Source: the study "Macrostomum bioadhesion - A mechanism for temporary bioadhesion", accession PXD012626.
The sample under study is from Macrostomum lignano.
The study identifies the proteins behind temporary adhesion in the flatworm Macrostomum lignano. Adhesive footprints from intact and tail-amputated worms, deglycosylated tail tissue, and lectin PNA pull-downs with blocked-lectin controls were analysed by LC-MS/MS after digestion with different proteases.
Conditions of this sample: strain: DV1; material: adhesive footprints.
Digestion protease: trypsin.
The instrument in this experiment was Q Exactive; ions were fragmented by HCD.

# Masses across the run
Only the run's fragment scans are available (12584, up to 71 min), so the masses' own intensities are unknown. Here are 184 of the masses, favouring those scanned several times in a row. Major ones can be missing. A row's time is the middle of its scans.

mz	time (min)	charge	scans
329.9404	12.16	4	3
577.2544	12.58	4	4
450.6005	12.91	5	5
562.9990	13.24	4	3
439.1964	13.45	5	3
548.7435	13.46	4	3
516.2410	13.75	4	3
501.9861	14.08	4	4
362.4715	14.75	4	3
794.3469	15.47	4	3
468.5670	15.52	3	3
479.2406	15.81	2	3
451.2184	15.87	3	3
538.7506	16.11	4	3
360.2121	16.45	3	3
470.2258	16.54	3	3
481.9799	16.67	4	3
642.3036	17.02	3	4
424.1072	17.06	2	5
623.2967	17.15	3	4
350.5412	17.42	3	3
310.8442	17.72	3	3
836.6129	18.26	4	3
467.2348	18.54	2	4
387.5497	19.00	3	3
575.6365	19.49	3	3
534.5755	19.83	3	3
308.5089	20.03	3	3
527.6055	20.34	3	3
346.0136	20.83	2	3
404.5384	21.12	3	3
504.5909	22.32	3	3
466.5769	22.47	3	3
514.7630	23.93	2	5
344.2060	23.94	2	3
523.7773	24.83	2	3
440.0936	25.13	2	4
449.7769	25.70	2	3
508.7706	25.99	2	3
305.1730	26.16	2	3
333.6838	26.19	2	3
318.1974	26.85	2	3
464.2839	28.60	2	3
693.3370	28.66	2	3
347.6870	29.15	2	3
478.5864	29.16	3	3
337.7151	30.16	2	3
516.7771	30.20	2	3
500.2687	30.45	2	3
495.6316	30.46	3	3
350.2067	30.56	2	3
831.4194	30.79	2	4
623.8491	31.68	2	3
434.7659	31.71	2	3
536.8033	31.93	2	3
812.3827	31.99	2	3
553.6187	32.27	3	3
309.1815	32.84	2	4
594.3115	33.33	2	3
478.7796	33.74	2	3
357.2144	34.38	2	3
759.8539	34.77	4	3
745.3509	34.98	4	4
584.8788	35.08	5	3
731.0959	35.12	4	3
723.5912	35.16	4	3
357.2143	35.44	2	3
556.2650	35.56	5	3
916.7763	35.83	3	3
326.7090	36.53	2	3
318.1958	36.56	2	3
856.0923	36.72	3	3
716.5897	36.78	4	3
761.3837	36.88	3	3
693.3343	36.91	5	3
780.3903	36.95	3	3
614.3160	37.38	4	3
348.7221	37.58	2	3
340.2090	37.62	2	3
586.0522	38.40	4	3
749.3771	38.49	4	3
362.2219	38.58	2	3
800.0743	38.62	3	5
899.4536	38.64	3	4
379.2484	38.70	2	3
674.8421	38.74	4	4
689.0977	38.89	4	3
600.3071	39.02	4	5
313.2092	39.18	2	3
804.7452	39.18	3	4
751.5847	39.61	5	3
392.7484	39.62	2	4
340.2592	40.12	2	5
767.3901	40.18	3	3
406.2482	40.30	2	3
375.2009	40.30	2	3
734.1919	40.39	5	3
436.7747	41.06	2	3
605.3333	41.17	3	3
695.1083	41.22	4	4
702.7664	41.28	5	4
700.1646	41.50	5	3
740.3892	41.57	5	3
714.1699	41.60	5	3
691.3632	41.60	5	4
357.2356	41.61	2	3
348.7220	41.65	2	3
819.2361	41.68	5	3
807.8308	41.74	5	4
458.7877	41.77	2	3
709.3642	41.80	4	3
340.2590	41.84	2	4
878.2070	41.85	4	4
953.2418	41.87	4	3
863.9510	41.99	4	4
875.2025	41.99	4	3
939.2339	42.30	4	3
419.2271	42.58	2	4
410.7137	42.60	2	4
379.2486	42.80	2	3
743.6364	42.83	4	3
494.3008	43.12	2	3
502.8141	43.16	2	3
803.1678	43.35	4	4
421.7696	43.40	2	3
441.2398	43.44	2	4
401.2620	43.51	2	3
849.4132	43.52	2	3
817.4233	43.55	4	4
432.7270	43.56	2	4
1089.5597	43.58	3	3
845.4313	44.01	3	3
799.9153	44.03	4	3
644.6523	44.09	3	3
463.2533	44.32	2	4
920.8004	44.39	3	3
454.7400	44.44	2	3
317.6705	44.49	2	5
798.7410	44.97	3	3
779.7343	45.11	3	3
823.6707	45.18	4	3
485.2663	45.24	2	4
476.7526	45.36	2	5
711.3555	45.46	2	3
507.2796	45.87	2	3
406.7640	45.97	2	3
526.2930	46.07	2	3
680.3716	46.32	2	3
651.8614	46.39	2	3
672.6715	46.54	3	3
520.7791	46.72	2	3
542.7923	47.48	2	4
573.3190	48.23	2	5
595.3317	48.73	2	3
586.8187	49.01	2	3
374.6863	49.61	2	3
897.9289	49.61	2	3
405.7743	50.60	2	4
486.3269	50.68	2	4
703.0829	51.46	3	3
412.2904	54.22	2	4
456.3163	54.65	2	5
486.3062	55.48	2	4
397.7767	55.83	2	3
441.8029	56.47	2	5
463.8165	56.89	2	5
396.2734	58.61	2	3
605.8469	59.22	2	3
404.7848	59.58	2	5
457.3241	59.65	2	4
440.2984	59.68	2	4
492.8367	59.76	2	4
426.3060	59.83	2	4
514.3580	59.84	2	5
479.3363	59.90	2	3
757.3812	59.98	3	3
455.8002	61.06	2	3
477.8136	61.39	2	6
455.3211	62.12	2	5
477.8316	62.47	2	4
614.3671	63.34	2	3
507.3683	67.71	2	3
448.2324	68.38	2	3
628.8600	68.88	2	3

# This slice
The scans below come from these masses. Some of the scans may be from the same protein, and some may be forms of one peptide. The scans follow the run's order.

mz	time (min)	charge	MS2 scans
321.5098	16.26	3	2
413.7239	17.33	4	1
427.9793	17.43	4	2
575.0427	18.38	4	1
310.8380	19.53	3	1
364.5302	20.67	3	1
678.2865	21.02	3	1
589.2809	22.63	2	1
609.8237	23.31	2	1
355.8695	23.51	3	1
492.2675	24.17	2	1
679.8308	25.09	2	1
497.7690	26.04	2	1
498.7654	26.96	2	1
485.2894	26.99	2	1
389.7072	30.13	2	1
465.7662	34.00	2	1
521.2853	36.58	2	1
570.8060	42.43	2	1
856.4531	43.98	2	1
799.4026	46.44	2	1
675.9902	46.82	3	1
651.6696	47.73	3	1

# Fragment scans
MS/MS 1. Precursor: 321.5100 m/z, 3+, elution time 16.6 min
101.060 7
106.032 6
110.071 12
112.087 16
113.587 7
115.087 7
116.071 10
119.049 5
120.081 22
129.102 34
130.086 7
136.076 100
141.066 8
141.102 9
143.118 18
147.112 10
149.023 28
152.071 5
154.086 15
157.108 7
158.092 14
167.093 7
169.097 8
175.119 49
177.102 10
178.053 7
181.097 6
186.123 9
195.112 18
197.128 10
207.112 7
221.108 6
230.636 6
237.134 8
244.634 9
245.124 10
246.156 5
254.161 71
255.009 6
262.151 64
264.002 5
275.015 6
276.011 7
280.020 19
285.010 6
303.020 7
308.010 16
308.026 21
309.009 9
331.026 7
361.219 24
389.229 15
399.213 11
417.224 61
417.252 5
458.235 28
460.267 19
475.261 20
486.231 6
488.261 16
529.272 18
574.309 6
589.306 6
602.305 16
Putative peptide: RPYANVSR [confident, 99%]
Annotated peaks:
136.076: immonium Y
254.161: b2
262.151: y2
417.224: b3
175.119: y1
458.235: y4-NH3
361.219: y3
475.261: y4
460.267: a4
529.272: y5-NH3
112.087: immonium R-NH3
602.305: b5
488.261: b4
389.229: a3
158.092: y1-NH3
399.213: b3-H2O
245.124: y2-NH3
244.634: b4 2+
237.134: b2-NH3
157.108: y1-H2O
574.309: a5

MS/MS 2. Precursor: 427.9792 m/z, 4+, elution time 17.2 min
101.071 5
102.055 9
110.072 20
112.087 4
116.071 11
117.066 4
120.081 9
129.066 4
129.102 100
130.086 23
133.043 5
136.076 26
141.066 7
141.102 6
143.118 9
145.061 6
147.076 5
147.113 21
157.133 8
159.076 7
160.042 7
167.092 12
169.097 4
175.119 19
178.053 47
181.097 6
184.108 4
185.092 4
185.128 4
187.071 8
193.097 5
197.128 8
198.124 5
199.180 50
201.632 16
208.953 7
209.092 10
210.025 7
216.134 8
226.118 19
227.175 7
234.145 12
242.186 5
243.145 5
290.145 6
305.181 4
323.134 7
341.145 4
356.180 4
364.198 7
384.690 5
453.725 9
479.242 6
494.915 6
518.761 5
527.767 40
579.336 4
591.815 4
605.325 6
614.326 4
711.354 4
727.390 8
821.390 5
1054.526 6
Putative peptide: LIADNKPSAH(cam)GATAASK [leaning, 70%] or something else [doubtful, 30%]
Annotated peaks:
129.102: y1-H2O
199.180: a2
527.767: y11 2+
130.086: y1-NH3
147.113: y1
110.072: immonium H
234.145: y2
216.134: y2-H2O
227.175: b2
494.915: y15 3+
479.242: y10 2+
1054.526: y11
605.325: y7
518.761: y11-H2O 2+
591.815: y12 2+
305.181: y3

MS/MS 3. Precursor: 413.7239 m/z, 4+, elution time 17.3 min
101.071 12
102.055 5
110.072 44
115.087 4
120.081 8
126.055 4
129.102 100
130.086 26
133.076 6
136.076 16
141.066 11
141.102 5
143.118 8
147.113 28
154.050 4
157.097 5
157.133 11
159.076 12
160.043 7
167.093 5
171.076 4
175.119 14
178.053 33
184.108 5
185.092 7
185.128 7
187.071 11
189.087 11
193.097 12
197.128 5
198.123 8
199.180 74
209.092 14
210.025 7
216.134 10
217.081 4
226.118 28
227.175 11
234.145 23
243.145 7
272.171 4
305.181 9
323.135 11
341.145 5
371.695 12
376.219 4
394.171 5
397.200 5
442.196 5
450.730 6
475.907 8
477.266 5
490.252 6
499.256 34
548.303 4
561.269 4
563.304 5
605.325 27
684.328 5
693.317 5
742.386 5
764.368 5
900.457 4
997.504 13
Putative peptide: LIADNKPSAHGATAASK [confident, 99%]
Annotated peaks:
129.102: y1-H2O
199.180: a2
110.072: immonium H
499.256: y11 2+
147.113: y1
605.325: y7
130.086: y1-NH3
234.145: y2
997.504: y11
159.076: int SA
371.695: y8 2+
227.175: b2
141.066: int SA-H2O
187.071: int AD
157.133: int IA-CO
216.134: y2-H2O
305.181: y3
475.907: y15 3+
185.128: int IA
243.145: int NK
185.092: int PS
490.252: y11-H2O 2+
450.730: y10 2+
563.304: y12 2+
477.266: y5
742.386: y8
157.097: int PS-CO
376.219: y4
548.303: y6
900.457: y10

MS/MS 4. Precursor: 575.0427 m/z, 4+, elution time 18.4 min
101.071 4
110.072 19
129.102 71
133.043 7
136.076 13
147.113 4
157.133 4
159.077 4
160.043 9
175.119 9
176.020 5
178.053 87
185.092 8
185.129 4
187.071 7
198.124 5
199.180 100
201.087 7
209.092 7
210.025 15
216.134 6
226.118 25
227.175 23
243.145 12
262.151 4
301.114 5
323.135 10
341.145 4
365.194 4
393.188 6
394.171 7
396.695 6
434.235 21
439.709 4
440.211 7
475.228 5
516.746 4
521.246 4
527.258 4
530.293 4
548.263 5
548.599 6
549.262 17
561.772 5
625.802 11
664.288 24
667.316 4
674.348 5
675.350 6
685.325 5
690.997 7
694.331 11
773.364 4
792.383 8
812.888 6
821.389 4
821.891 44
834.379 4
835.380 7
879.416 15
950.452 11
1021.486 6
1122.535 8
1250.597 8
Compared with scan 3, the neutral mass is about 645.28 Da heavier. The peaks in common include that scan's b2. Moved by the same mass: that scan's y1 to 792.383 (y7 here), y2 to 879.416 (y8 here), y3 to 950.452 (y9 here), y4 to 1021.486 (y10 here), y5 to 1122.535 (y11 here).
Putative peptide: LIADNKPSAHGATAASKDDATSR [confident, 99%]
Annotated peaks:
199.180: a2
821.891: y17 2+
664.288: y6
227.175: b2
434.235: y4
110.072: immonium H
549.262: y5
879.416: y8
243.145: int NK
694.331: y14 2+
625.802: y13 2+
950.452: y9
175.119: y1
1250.597: y13
792.383: y7
185.092: int PS
1122.535: y11
690.997: y21 3+
187.071: int AD
440.211: y8 2+
1021.486: y10
812.888: y17-H2O 2+
216.134: int SK
396.695: y7 2+
548.599: y17 3+ isotope
393.188: int PSAH
301.114: int ADN
674.348: b14 2+
561.772: y11 2+
198.124: int SK-H2O
685.325: y14-H2O 2+
548.263: y17 3+
667.316: y20 3+
185.129: int IA
157.133: int IA-CO
521.246: int PSAHGA
159.077: int SA
773.364: y16 2+
262.151: y2

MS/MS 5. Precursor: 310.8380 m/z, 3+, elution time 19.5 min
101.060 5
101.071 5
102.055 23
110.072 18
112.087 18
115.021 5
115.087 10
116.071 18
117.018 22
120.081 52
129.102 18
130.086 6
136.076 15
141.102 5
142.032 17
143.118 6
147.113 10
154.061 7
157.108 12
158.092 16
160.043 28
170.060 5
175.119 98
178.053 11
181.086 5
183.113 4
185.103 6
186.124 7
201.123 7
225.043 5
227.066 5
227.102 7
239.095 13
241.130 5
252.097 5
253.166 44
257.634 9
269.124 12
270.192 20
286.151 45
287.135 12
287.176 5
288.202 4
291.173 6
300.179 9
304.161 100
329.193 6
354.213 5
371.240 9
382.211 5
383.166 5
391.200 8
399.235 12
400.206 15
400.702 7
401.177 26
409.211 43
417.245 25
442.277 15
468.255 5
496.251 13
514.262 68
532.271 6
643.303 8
Putative peptide: LREDLER [fairly confident, 90%]
Annotated peaks:
304.161: y2
175.119: y1
514.262: b4
286.151: y2-H2O
253.166: b2-NH3
409.211: y6 2+
401.177: int RED
417.245: y3
102.055: immonium E
270.192: b2
112.087: immonium R-NH3
158.092: y1-NH3
400.206: y6-H2O 2+
496.251: b4-H2O
399.235: b3
287.135: y2-NH3
157.108: y1-H2O
371.240: a3
257.634: b4 2+
643.303: y5-H2O
400.702: y6-NH3 2+
532.271: y4
383.166: int RED-H2O
382.211: b3-NH3

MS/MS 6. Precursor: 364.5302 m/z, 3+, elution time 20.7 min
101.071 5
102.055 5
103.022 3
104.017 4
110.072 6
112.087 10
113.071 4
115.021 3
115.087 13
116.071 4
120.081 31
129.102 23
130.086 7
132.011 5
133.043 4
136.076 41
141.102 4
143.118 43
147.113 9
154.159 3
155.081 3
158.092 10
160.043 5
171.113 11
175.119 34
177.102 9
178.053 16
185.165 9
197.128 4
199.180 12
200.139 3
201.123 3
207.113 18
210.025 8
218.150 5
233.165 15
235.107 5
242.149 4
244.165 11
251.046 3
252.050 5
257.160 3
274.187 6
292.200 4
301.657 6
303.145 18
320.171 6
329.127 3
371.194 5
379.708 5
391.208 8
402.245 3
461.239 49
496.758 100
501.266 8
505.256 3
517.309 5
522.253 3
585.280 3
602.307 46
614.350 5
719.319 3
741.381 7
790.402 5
Putative peptide: VAYRPAC(cam)VR [confident, 99%]
Annotated peaks:
496.758: y8 2+
461.239: y7 2+
602.307: y5
143.118: a2
136.076: immonium Y
175.119: y1
207.113: int AY-CO
171.113: b2
112.087: immonium R-NH3
158.092: y1-NH3
391.208: int AYR
741.381: y6-NH3
301.657: y5 2+
274.187: y2
320.171: int YR
379.708: y6 2+
371.194: y6-NH3 2+
235.107: int AY
133.043: immonium C(cam)
585.280: y5-NH3
329.127: int PAC(cam)
257.160: y2-NH3
505.256: y4

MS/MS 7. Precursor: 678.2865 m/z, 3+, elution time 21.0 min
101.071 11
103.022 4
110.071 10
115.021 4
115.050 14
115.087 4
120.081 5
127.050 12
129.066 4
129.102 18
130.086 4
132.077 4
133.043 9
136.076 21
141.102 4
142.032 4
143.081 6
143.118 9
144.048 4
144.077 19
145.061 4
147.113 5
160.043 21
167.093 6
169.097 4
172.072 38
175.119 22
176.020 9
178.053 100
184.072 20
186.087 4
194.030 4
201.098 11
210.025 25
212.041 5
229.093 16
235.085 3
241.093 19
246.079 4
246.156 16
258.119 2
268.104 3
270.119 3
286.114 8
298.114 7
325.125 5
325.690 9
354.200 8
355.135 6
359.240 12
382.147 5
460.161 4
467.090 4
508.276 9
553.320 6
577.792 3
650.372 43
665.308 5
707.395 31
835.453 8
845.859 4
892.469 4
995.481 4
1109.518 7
Putative peptide: (cam)-GGGGGGGGSC(cam)YNC(cam)GQPGHLAR [tentative, 40%] or something else [tentative, 60%]
Annotated peaks:
650.372: y6
172.072: b2
175.119: y1
136.076: immonium Y
144.077: a2
229.093: b3
246.156: y2
115.050: b1
359.240: y3
127.050: int GS-H2O
101.071: immonium Q
201.098: a3
110.071: immonium H
325.690: y6 2+
133.043: immonium C(cam)
835.453: y8
286.114: b4
1109.518: y10
553.320: y5
325.125: b5-H2O
382.147: b6-H2O
845.859: y16 2+
145.061: int GS
186.087: int GQ
995.481: y9
460.161: int NC(cam)GQ
268.104: b4-H2O
258.119: a4

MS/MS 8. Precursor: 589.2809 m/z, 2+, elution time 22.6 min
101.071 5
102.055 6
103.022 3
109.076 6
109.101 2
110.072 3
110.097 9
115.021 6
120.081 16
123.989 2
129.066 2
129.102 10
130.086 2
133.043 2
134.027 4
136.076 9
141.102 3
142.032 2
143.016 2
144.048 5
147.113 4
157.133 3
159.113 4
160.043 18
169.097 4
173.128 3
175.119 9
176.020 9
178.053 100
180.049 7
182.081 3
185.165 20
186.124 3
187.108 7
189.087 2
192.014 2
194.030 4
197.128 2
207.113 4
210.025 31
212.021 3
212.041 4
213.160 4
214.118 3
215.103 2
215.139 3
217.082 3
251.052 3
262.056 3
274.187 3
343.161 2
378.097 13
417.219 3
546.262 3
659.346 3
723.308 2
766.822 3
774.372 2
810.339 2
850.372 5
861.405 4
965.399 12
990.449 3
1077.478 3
Putative peptide: VSESDLENQR picked at isotope +1 [fairly confident, 90%]
Annotated peaks:
175.119: y1
187.108: b2
102.055: immonium E
101.071: immonium Q
861.405: y7
159.113: a2
169.097: b2-H2O
659.346: y5
1077.478: y9
546.262: y4
990.449: y8
417.219: y3
774.372: y6

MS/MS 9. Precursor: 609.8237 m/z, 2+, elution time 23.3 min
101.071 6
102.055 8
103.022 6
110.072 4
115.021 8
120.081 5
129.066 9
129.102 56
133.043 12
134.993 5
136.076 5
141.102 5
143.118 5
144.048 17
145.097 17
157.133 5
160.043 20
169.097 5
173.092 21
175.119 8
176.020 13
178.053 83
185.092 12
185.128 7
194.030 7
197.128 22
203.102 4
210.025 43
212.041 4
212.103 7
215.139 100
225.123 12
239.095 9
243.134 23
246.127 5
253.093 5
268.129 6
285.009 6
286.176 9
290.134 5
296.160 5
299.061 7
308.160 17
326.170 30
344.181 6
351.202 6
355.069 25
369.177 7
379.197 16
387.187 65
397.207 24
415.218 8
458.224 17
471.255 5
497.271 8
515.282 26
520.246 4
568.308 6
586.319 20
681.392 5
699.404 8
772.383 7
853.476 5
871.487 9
Putative peptide: no reliable match

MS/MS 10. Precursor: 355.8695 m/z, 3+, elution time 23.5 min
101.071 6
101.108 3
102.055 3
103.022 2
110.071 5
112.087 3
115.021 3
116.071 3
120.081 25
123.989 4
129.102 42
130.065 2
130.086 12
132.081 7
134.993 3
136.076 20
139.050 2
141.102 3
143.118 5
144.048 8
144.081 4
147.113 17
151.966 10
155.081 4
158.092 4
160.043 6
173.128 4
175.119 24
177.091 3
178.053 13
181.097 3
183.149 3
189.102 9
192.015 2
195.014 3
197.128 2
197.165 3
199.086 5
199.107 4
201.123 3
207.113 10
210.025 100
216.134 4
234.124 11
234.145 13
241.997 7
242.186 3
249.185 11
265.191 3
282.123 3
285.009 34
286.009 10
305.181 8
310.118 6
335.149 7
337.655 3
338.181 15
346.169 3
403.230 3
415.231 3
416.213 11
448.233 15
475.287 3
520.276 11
Putative peptide: KLYDIQASK [confident, 99%]
Annotated peaks:
129.102: y1-H2O
136.076: immonium Y
147.113: y1
234.145: y2
130.086: y1-NH3
520.276: b4
416.213: y4-NH3
305.181: y3
101.071: immonium Q
216.134: y2-H2O
415.231: y4-H2O
101.108: a1
242.186: b2

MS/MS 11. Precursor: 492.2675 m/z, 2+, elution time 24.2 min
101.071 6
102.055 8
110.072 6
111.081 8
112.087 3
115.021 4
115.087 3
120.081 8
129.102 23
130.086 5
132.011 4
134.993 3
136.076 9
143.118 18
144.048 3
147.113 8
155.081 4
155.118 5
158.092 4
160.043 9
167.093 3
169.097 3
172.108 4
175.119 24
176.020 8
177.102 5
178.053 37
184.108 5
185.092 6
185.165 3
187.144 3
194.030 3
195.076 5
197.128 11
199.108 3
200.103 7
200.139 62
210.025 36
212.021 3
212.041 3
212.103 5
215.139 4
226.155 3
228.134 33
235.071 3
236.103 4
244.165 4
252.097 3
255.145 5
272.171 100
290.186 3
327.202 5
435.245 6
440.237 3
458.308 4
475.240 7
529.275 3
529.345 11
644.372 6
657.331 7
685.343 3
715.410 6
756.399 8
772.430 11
Putative peptide: NPGADAALVR [fairly confident, 90%]
Annotated peaks:
175.119: y1
772.430: y8
529.345: y5
435.245: y9 2+
644.372: y6
715.410: y7
212.103: b2
195.076: b2-NH3
184.108: a2
158.092: y1-NH3
458.308: y4
252.097: b3-NH3
112.087: immonium R-NH3

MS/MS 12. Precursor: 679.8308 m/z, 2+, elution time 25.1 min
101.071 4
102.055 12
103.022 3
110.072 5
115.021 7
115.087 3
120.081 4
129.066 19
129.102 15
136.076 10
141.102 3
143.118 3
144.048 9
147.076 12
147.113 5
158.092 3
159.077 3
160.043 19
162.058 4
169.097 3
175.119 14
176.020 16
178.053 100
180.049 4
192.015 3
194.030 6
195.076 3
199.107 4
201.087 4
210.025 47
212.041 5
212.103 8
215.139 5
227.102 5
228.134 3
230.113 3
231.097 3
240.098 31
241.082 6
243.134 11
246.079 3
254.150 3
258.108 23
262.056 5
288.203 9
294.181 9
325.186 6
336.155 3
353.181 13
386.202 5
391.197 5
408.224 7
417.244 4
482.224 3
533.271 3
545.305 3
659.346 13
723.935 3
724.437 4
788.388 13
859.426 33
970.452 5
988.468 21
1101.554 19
Putative peptide: EQLEAENQELR [confident, 99%]
Annotated peaks:
859.426: y7
240.098: b2-H2O
258.108: b2
988.468: y8
1101.554: y9
175.119: y1
788.388: y6
353.181: b3-H2O
659.346: y5
102.055: a1
288.203: y2
241.082: b2-NH3
970.452: y8-H2O
101.071: immonium Q
417.244: y3
545.305: y4
158.092: y1-NH3
230.113: a2
482.224: b4-H2O

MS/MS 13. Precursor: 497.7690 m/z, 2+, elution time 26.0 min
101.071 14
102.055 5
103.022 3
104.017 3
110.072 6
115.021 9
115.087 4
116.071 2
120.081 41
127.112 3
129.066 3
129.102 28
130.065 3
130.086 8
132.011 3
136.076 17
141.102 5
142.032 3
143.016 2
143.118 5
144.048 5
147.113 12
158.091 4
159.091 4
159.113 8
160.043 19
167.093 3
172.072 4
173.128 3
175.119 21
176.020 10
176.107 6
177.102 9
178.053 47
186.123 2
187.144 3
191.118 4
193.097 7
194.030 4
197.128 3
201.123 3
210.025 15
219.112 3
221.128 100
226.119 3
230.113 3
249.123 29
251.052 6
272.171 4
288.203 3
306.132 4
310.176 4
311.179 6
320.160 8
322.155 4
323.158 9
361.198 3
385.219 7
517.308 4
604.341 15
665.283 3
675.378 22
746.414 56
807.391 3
Putative peptide: TFAASTQLR [confident, 99%]
Annotated peaks:
221.128: a2
746.414: y7
120.081: immonium F
249.123: b2
675.378: y6
175.119: y1
604.341: y5
101.071: immonium Q
320.160: b3
517.308: y4
158.091: y1-NH3
191.118: int FA-CO
219.112: int FA
230.113: int TQ
288.203: y2

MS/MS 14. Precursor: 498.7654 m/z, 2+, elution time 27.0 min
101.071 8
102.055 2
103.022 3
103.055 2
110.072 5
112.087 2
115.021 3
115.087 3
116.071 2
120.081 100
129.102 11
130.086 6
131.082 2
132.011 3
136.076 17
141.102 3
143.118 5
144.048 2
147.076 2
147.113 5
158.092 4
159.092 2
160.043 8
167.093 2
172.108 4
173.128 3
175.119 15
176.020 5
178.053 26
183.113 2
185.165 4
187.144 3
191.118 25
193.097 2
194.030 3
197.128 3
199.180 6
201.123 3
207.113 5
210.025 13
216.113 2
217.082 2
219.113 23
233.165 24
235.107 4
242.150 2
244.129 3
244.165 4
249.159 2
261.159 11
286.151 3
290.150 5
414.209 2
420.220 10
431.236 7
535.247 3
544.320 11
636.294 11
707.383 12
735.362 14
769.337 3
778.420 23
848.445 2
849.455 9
Putative peptide: FAAYIQQR [confident, 99%]
Annotated peaks:
120.081: immonium F
191.118: a2
778.420: y6
219.113: b2
136.076: immonium Y
175.119: y1
707.383: y5
544.320: y4
849.455: y7
101.071: immonium Q
431.236: y3
290.150: b3
207.113: int AY-CO
158.092: y1-NH3
235.107: int AY
286.151: y2-NH3
112.087: immonium R-NH3
242.150: int IQ
414.209: y3-NH3

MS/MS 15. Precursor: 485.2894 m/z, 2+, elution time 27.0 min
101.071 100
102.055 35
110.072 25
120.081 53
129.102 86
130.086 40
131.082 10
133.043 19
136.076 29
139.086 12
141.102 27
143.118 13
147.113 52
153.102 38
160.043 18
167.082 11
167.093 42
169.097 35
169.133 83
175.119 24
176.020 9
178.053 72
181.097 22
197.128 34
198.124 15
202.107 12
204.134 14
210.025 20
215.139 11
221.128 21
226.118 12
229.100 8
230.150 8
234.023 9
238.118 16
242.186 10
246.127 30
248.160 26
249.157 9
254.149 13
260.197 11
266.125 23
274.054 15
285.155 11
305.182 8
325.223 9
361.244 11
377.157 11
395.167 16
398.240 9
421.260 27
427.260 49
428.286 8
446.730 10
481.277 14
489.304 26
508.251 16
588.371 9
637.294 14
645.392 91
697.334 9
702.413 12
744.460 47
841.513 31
Putative peptide: (cam)-APVGVGALTK [fairly confident, 85%] or something else [doubtful, 15%]
Annotated peaks:
101.071: a1
645.392: y7
129.102: y1-H2O
147.113: y1
744.460: y8
130.086: y1-NH3
841.513: y9
421.260: y9 2+
489.304: y5
248.160: y2
198.124: a2
481.277: b5
254.149: int PVG
226.118: b2
361.244: y3
285.155: int GVGA
588.371: y6
230.150: y2-H2O

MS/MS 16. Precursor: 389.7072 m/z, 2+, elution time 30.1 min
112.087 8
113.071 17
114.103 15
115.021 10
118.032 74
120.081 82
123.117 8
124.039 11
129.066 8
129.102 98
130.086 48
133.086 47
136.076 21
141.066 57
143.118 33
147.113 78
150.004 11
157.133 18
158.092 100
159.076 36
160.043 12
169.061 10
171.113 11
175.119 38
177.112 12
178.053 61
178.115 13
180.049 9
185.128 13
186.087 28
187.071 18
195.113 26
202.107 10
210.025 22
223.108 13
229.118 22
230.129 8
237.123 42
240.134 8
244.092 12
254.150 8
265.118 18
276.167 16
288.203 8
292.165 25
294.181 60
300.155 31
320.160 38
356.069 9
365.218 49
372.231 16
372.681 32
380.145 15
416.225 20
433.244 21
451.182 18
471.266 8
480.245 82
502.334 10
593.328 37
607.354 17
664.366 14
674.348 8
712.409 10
Putative peptide: NALDAFK [confident, 99%]
Annotated peaks:
158.092: a2
129.102: y1-H2O
480.245: y4
120.081: immonium F
147.113: y1
294.181: y2
365.218: y3
130.086: y1-NH3
593.328: y5
300.155: int ALD
186.087: b2
664.366: y6
169.061: b2-NH3

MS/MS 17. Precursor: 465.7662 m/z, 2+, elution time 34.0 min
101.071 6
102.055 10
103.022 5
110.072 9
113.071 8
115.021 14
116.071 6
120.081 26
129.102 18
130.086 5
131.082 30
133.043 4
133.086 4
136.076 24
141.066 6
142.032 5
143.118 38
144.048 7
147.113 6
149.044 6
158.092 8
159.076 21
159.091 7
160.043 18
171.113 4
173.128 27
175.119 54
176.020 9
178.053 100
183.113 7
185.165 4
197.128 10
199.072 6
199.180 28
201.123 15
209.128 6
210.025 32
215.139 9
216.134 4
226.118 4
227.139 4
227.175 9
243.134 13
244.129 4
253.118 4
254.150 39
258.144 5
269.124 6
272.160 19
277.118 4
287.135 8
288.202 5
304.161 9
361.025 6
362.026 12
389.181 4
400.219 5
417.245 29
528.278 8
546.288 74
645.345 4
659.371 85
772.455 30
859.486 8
Putative peptide: ASLLELER [confident, 99%]
Annotated peaks:
659.371: y5
546.288: y4
175.119: y1
254.150: b3-H2O
131.082: a2
772.455: y6
417.245: y3
199.180: int LL-CO
173.128: int SL-CO
159.076: b2
272.160: b3
201.123: int SL
243.134: int LE
102.055: immonium E
215.139: int LE-CO
304.161: y2
227.175: int LL
859.486: y7
287.135: y2-NH3
528.278: y4-H2O
158.092: y1-NH3
183.113: int SL-H2O
141.066: b2-H2O
400.219: y3-NH3

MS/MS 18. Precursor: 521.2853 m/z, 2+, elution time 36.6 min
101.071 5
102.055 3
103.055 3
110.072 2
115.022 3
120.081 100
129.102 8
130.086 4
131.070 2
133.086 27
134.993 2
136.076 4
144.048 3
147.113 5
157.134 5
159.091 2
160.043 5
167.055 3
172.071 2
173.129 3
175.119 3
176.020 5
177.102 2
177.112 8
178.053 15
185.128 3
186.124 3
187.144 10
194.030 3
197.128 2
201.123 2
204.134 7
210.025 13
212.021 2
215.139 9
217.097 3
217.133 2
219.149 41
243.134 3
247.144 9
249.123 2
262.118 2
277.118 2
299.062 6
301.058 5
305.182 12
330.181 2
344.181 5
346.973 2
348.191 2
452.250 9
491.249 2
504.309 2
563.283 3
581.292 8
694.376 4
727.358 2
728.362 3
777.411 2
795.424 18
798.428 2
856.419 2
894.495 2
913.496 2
Putative peptide: FVTLEFTGK [confident, 99%]
Annotated peaks:
120.081: immonium F
219.149: a2
795.424: y7
305.182: y3
187.144: int TL-CO
215.139: int TL
452.250: y4
247.144: b2
581.292: y5
129.102: y1-H2O
204.134: y2
147.113: y1
344.181: int TLE
130.086: y1-NH3
694.376: y6
243.134: int LE
186.124: y2-H2O
563.283: y5-H2O
173.129: int VT-CO
102.055: immonium E
249.123: int FT
197.128: int TL-H2O
201.123: int VT
277.118: int EF
894.495: y8
777.411: y7-H2O
491.249: int TLEF
348.191: b3
330.181: b3-H2O

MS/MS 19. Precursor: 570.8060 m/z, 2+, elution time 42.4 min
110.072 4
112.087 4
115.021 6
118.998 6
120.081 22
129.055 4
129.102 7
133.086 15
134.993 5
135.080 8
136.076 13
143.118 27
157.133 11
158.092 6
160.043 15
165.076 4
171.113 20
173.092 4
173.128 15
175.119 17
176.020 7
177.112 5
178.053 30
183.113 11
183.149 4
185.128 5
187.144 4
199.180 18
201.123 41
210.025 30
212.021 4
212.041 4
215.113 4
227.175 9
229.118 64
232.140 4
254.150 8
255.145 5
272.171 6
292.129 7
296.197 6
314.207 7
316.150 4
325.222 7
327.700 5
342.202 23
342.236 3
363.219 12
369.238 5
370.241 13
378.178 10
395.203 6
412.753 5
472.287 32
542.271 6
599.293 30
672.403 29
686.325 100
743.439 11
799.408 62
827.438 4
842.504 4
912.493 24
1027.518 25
Putative peptide: IDILSGFYGR [confident, 99%]
Annotated peaks:
686.325: y6
229.118: b2
799.408: y7
201.123: a2
599.293: y5
1027.518: y9
912.493: y8
342.202: b3
120.081: immonium F
199.180: int IL-CO
175.119: y1
136.076: immonium Y
378.178: y3-NH3
227.175: int IL
314.207: a3
292.129: int SGF
158.092: y1-NH3
395.203: y3
542.271: y4
112.087: immonium R-NH3
232.140: y2
215.113: y2-NH3

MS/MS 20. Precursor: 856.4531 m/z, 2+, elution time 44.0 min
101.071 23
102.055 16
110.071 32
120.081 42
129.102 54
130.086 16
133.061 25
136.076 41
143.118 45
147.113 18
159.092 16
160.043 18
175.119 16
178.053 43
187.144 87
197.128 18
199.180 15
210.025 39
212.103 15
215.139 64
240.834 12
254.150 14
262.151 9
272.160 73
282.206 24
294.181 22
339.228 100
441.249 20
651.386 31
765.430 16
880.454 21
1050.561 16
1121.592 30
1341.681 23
Putative peptide: TLGVGYAAVDNPIFFK [confident, 99%]
Annotated peaks:
187.144: a2
272.160: b3
215.139: b2
129.102: y1-H2O
120.081: immonium F
136.076: immonium Y
651.386: y5
1121.592: y10
1341.681: y12
294.181: y2
880.454: y7
441.249: y3
147.113: y1
197.128: b2-H2O
130.086: y1-NH3
765.430: y6
1050.561: y9
212.103: int NP
254.150: b3-H2O

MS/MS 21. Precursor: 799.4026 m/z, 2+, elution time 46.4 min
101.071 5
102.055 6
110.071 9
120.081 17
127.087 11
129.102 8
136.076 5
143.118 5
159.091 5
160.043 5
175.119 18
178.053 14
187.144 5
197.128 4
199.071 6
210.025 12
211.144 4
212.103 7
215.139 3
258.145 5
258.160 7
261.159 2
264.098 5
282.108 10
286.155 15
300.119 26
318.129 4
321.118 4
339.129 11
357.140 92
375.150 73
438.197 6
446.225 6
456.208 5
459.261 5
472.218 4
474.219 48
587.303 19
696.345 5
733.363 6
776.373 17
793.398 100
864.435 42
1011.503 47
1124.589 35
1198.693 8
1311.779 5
Putative peptide: (ac)-SSTGVLFAPPNYFR [confident, 99%]
Annotated peaks:
793.398: y6
357.140: b4-H2O
375.150: b4
474.219: b5
1011.503: y8
864.435: y7
1124.589: y9
300.119: b3-H2O
587.303: b6
175.119: y1
120.081: immonium F
776.373: y6-NH3
212.103: int PN
199.071: b2-H2O
102.055: a1
446.225: a5
258.145: int TGV
456.208: b5-H2O
136.076: immonium Y
696.345: y5
472.218: int PPNY
318.129: b3
261.159: int LF

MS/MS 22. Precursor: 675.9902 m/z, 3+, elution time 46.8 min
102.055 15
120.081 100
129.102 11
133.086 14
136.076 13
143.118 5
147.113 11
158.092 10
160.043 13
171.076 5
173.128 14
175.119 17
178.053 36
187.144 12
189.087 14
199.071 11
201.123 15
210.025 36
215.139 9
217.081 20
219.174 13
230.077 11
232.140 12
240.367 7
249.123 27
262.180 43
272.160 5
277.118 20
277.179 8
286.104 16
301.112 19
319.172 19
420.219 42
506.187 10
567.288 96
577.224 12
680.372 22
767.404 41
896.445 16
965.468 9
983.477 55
Putative peptide: not identified

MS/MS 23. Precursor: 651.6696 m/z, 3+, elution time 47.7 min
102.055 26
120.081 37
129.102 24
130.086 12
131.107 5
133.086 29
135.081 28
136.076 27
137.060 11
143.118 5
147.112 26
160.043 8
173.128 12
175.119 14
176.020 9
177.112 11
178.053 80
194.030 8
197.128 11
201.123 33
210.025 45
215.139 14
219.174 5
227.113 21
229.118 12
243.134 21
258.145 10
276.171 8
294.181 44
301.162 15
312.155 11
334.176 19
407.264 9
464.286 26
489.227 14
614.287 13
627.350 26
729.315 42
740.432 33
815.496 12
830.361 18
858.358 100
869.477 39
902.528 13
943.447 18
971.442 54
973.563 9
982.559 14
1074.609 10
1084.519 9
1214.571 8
Putative peptide: no peptide assigned

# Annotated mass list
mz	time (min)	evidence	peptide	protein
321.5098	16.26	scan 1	RPYANVSR	Uncharacterized protein (A0A267FZR0)
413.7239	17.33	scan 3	LIADNKPSAHGATAASK	Tubulin polymerization-promoting protein family member 3 (A0A1I8GFU7)
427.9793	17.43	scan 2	LIADNKPSAH(cam)GATAASK (uncertain)	Tubulin polymerization-promoting protein family member 3 (A0A1I8GFU7), if the peptide is right
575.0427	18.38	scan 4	LIADNKPSAHGATAASKDDATSR	Tubulin polymerization-promoting protein family member 3 (A0A1I8GFU7)
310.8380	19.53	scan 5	LREDLER	Small ribosomal subunit protein uS13 (A0A1I8F228)
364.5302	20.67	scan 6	VAYRPAC(cam)VR	SUEL-type lectin domain-containing protein (A0A267DXW6)
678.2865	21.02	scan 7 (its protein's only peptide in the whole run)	(cam)-GGGGGGGGSC(cam)YNC(cam)GQPGHLAR (only a guess)	CCHC-type domain-containing protein (A0A267EE89), if the peptide is right (rests on one peptide)
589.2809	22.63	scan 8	VSESDLENQR picked at isotope +1	Rootletin (A0A1I8FWZ5)
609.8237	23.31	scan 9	unassigned	-
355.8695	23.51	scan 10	KLYDIQASK	Large ribosomal subunit protein uL23 N-terminal domain-containing protein (A0A267G2U2)
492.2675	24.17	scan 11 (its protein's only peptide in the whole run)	NPGADAALVR	Cilia- and flagella-associated protein 161 (A0A1I8FZ29) (rests on one peptide)
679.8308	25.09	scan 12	EQLEAENQELR	c-Myc-binding protein (A0A267DXN0)
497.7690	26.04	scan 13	TFAASTQLR	VWFA domain-containing protein (A0A267GYC0)
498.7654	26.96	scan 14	FAAYIQQR	SUEL-type lectin domain-containing protein (A0A267DXW6)
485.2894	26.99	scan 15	(cam)-APVGVGALTK	Small ribosomal subunit protein eS19 (A0A1I8H6S6)
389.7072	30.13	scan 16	NALDAFK	Large ribosomal subunit protein uL23 N-terminal domain-containing protein (A0A267G2U2)
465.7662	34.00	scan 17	ASLLELER	a variant or close relative of 40S ribosomal protein S25 (A0A267H5I5)
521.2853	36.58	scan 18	FVTLEFTGK	IF rod domain-containing protein (A0A267DRI3)
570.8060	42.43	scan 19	IDILSGFYGR	SUEL-type lectin domain-containing protein (A0A267DXW6)
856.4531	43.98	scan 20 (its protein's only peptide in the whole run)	TLGVGYAAVDNPIFFK	NAD(P) transhydrogenase, mitochondrial (A0A267GWT1) (rests on one peptide)
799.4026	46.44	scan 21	(ac)-SSTGVLFAPPNYFR	Uncharacterized protein (A0A267FZR0)
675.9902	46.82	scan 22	unassigned	-
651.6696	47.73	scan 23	unassigned	-

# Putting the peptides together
- Scans 1 and 21: 2 peptides of Uncharacterized protein (BOX15_Mlig012955g1, A0A267FZR0). These scans cover residues 2-15 and 176-183 of its 427 residues.
- Scans 3 and 4: 2 peptides of Tubulin polymerization-promoting protein family member 3 (A0A1I8GFU7). These scans cover residues 505-527 of its 580 residues. Scan 2 may belong here too.
- Scans 6, 14 and 19: 3 peptides of SUEL-type lectin domain-containing protein (BOX15_Mlig028356g1, A0A267DXW6). These scans cover residues 924-933, 1078-1086 and 1547-1554 of its 2369 residues.
- Scans 10 and 16: 2 peptides of Large ribosomal subunit protein uL23 N-terminal domain-containing protein (BOX15_Mlig022537g1, A0A267G2U2). These scans cover residues 51-57 and 97-105 of its 138 residues.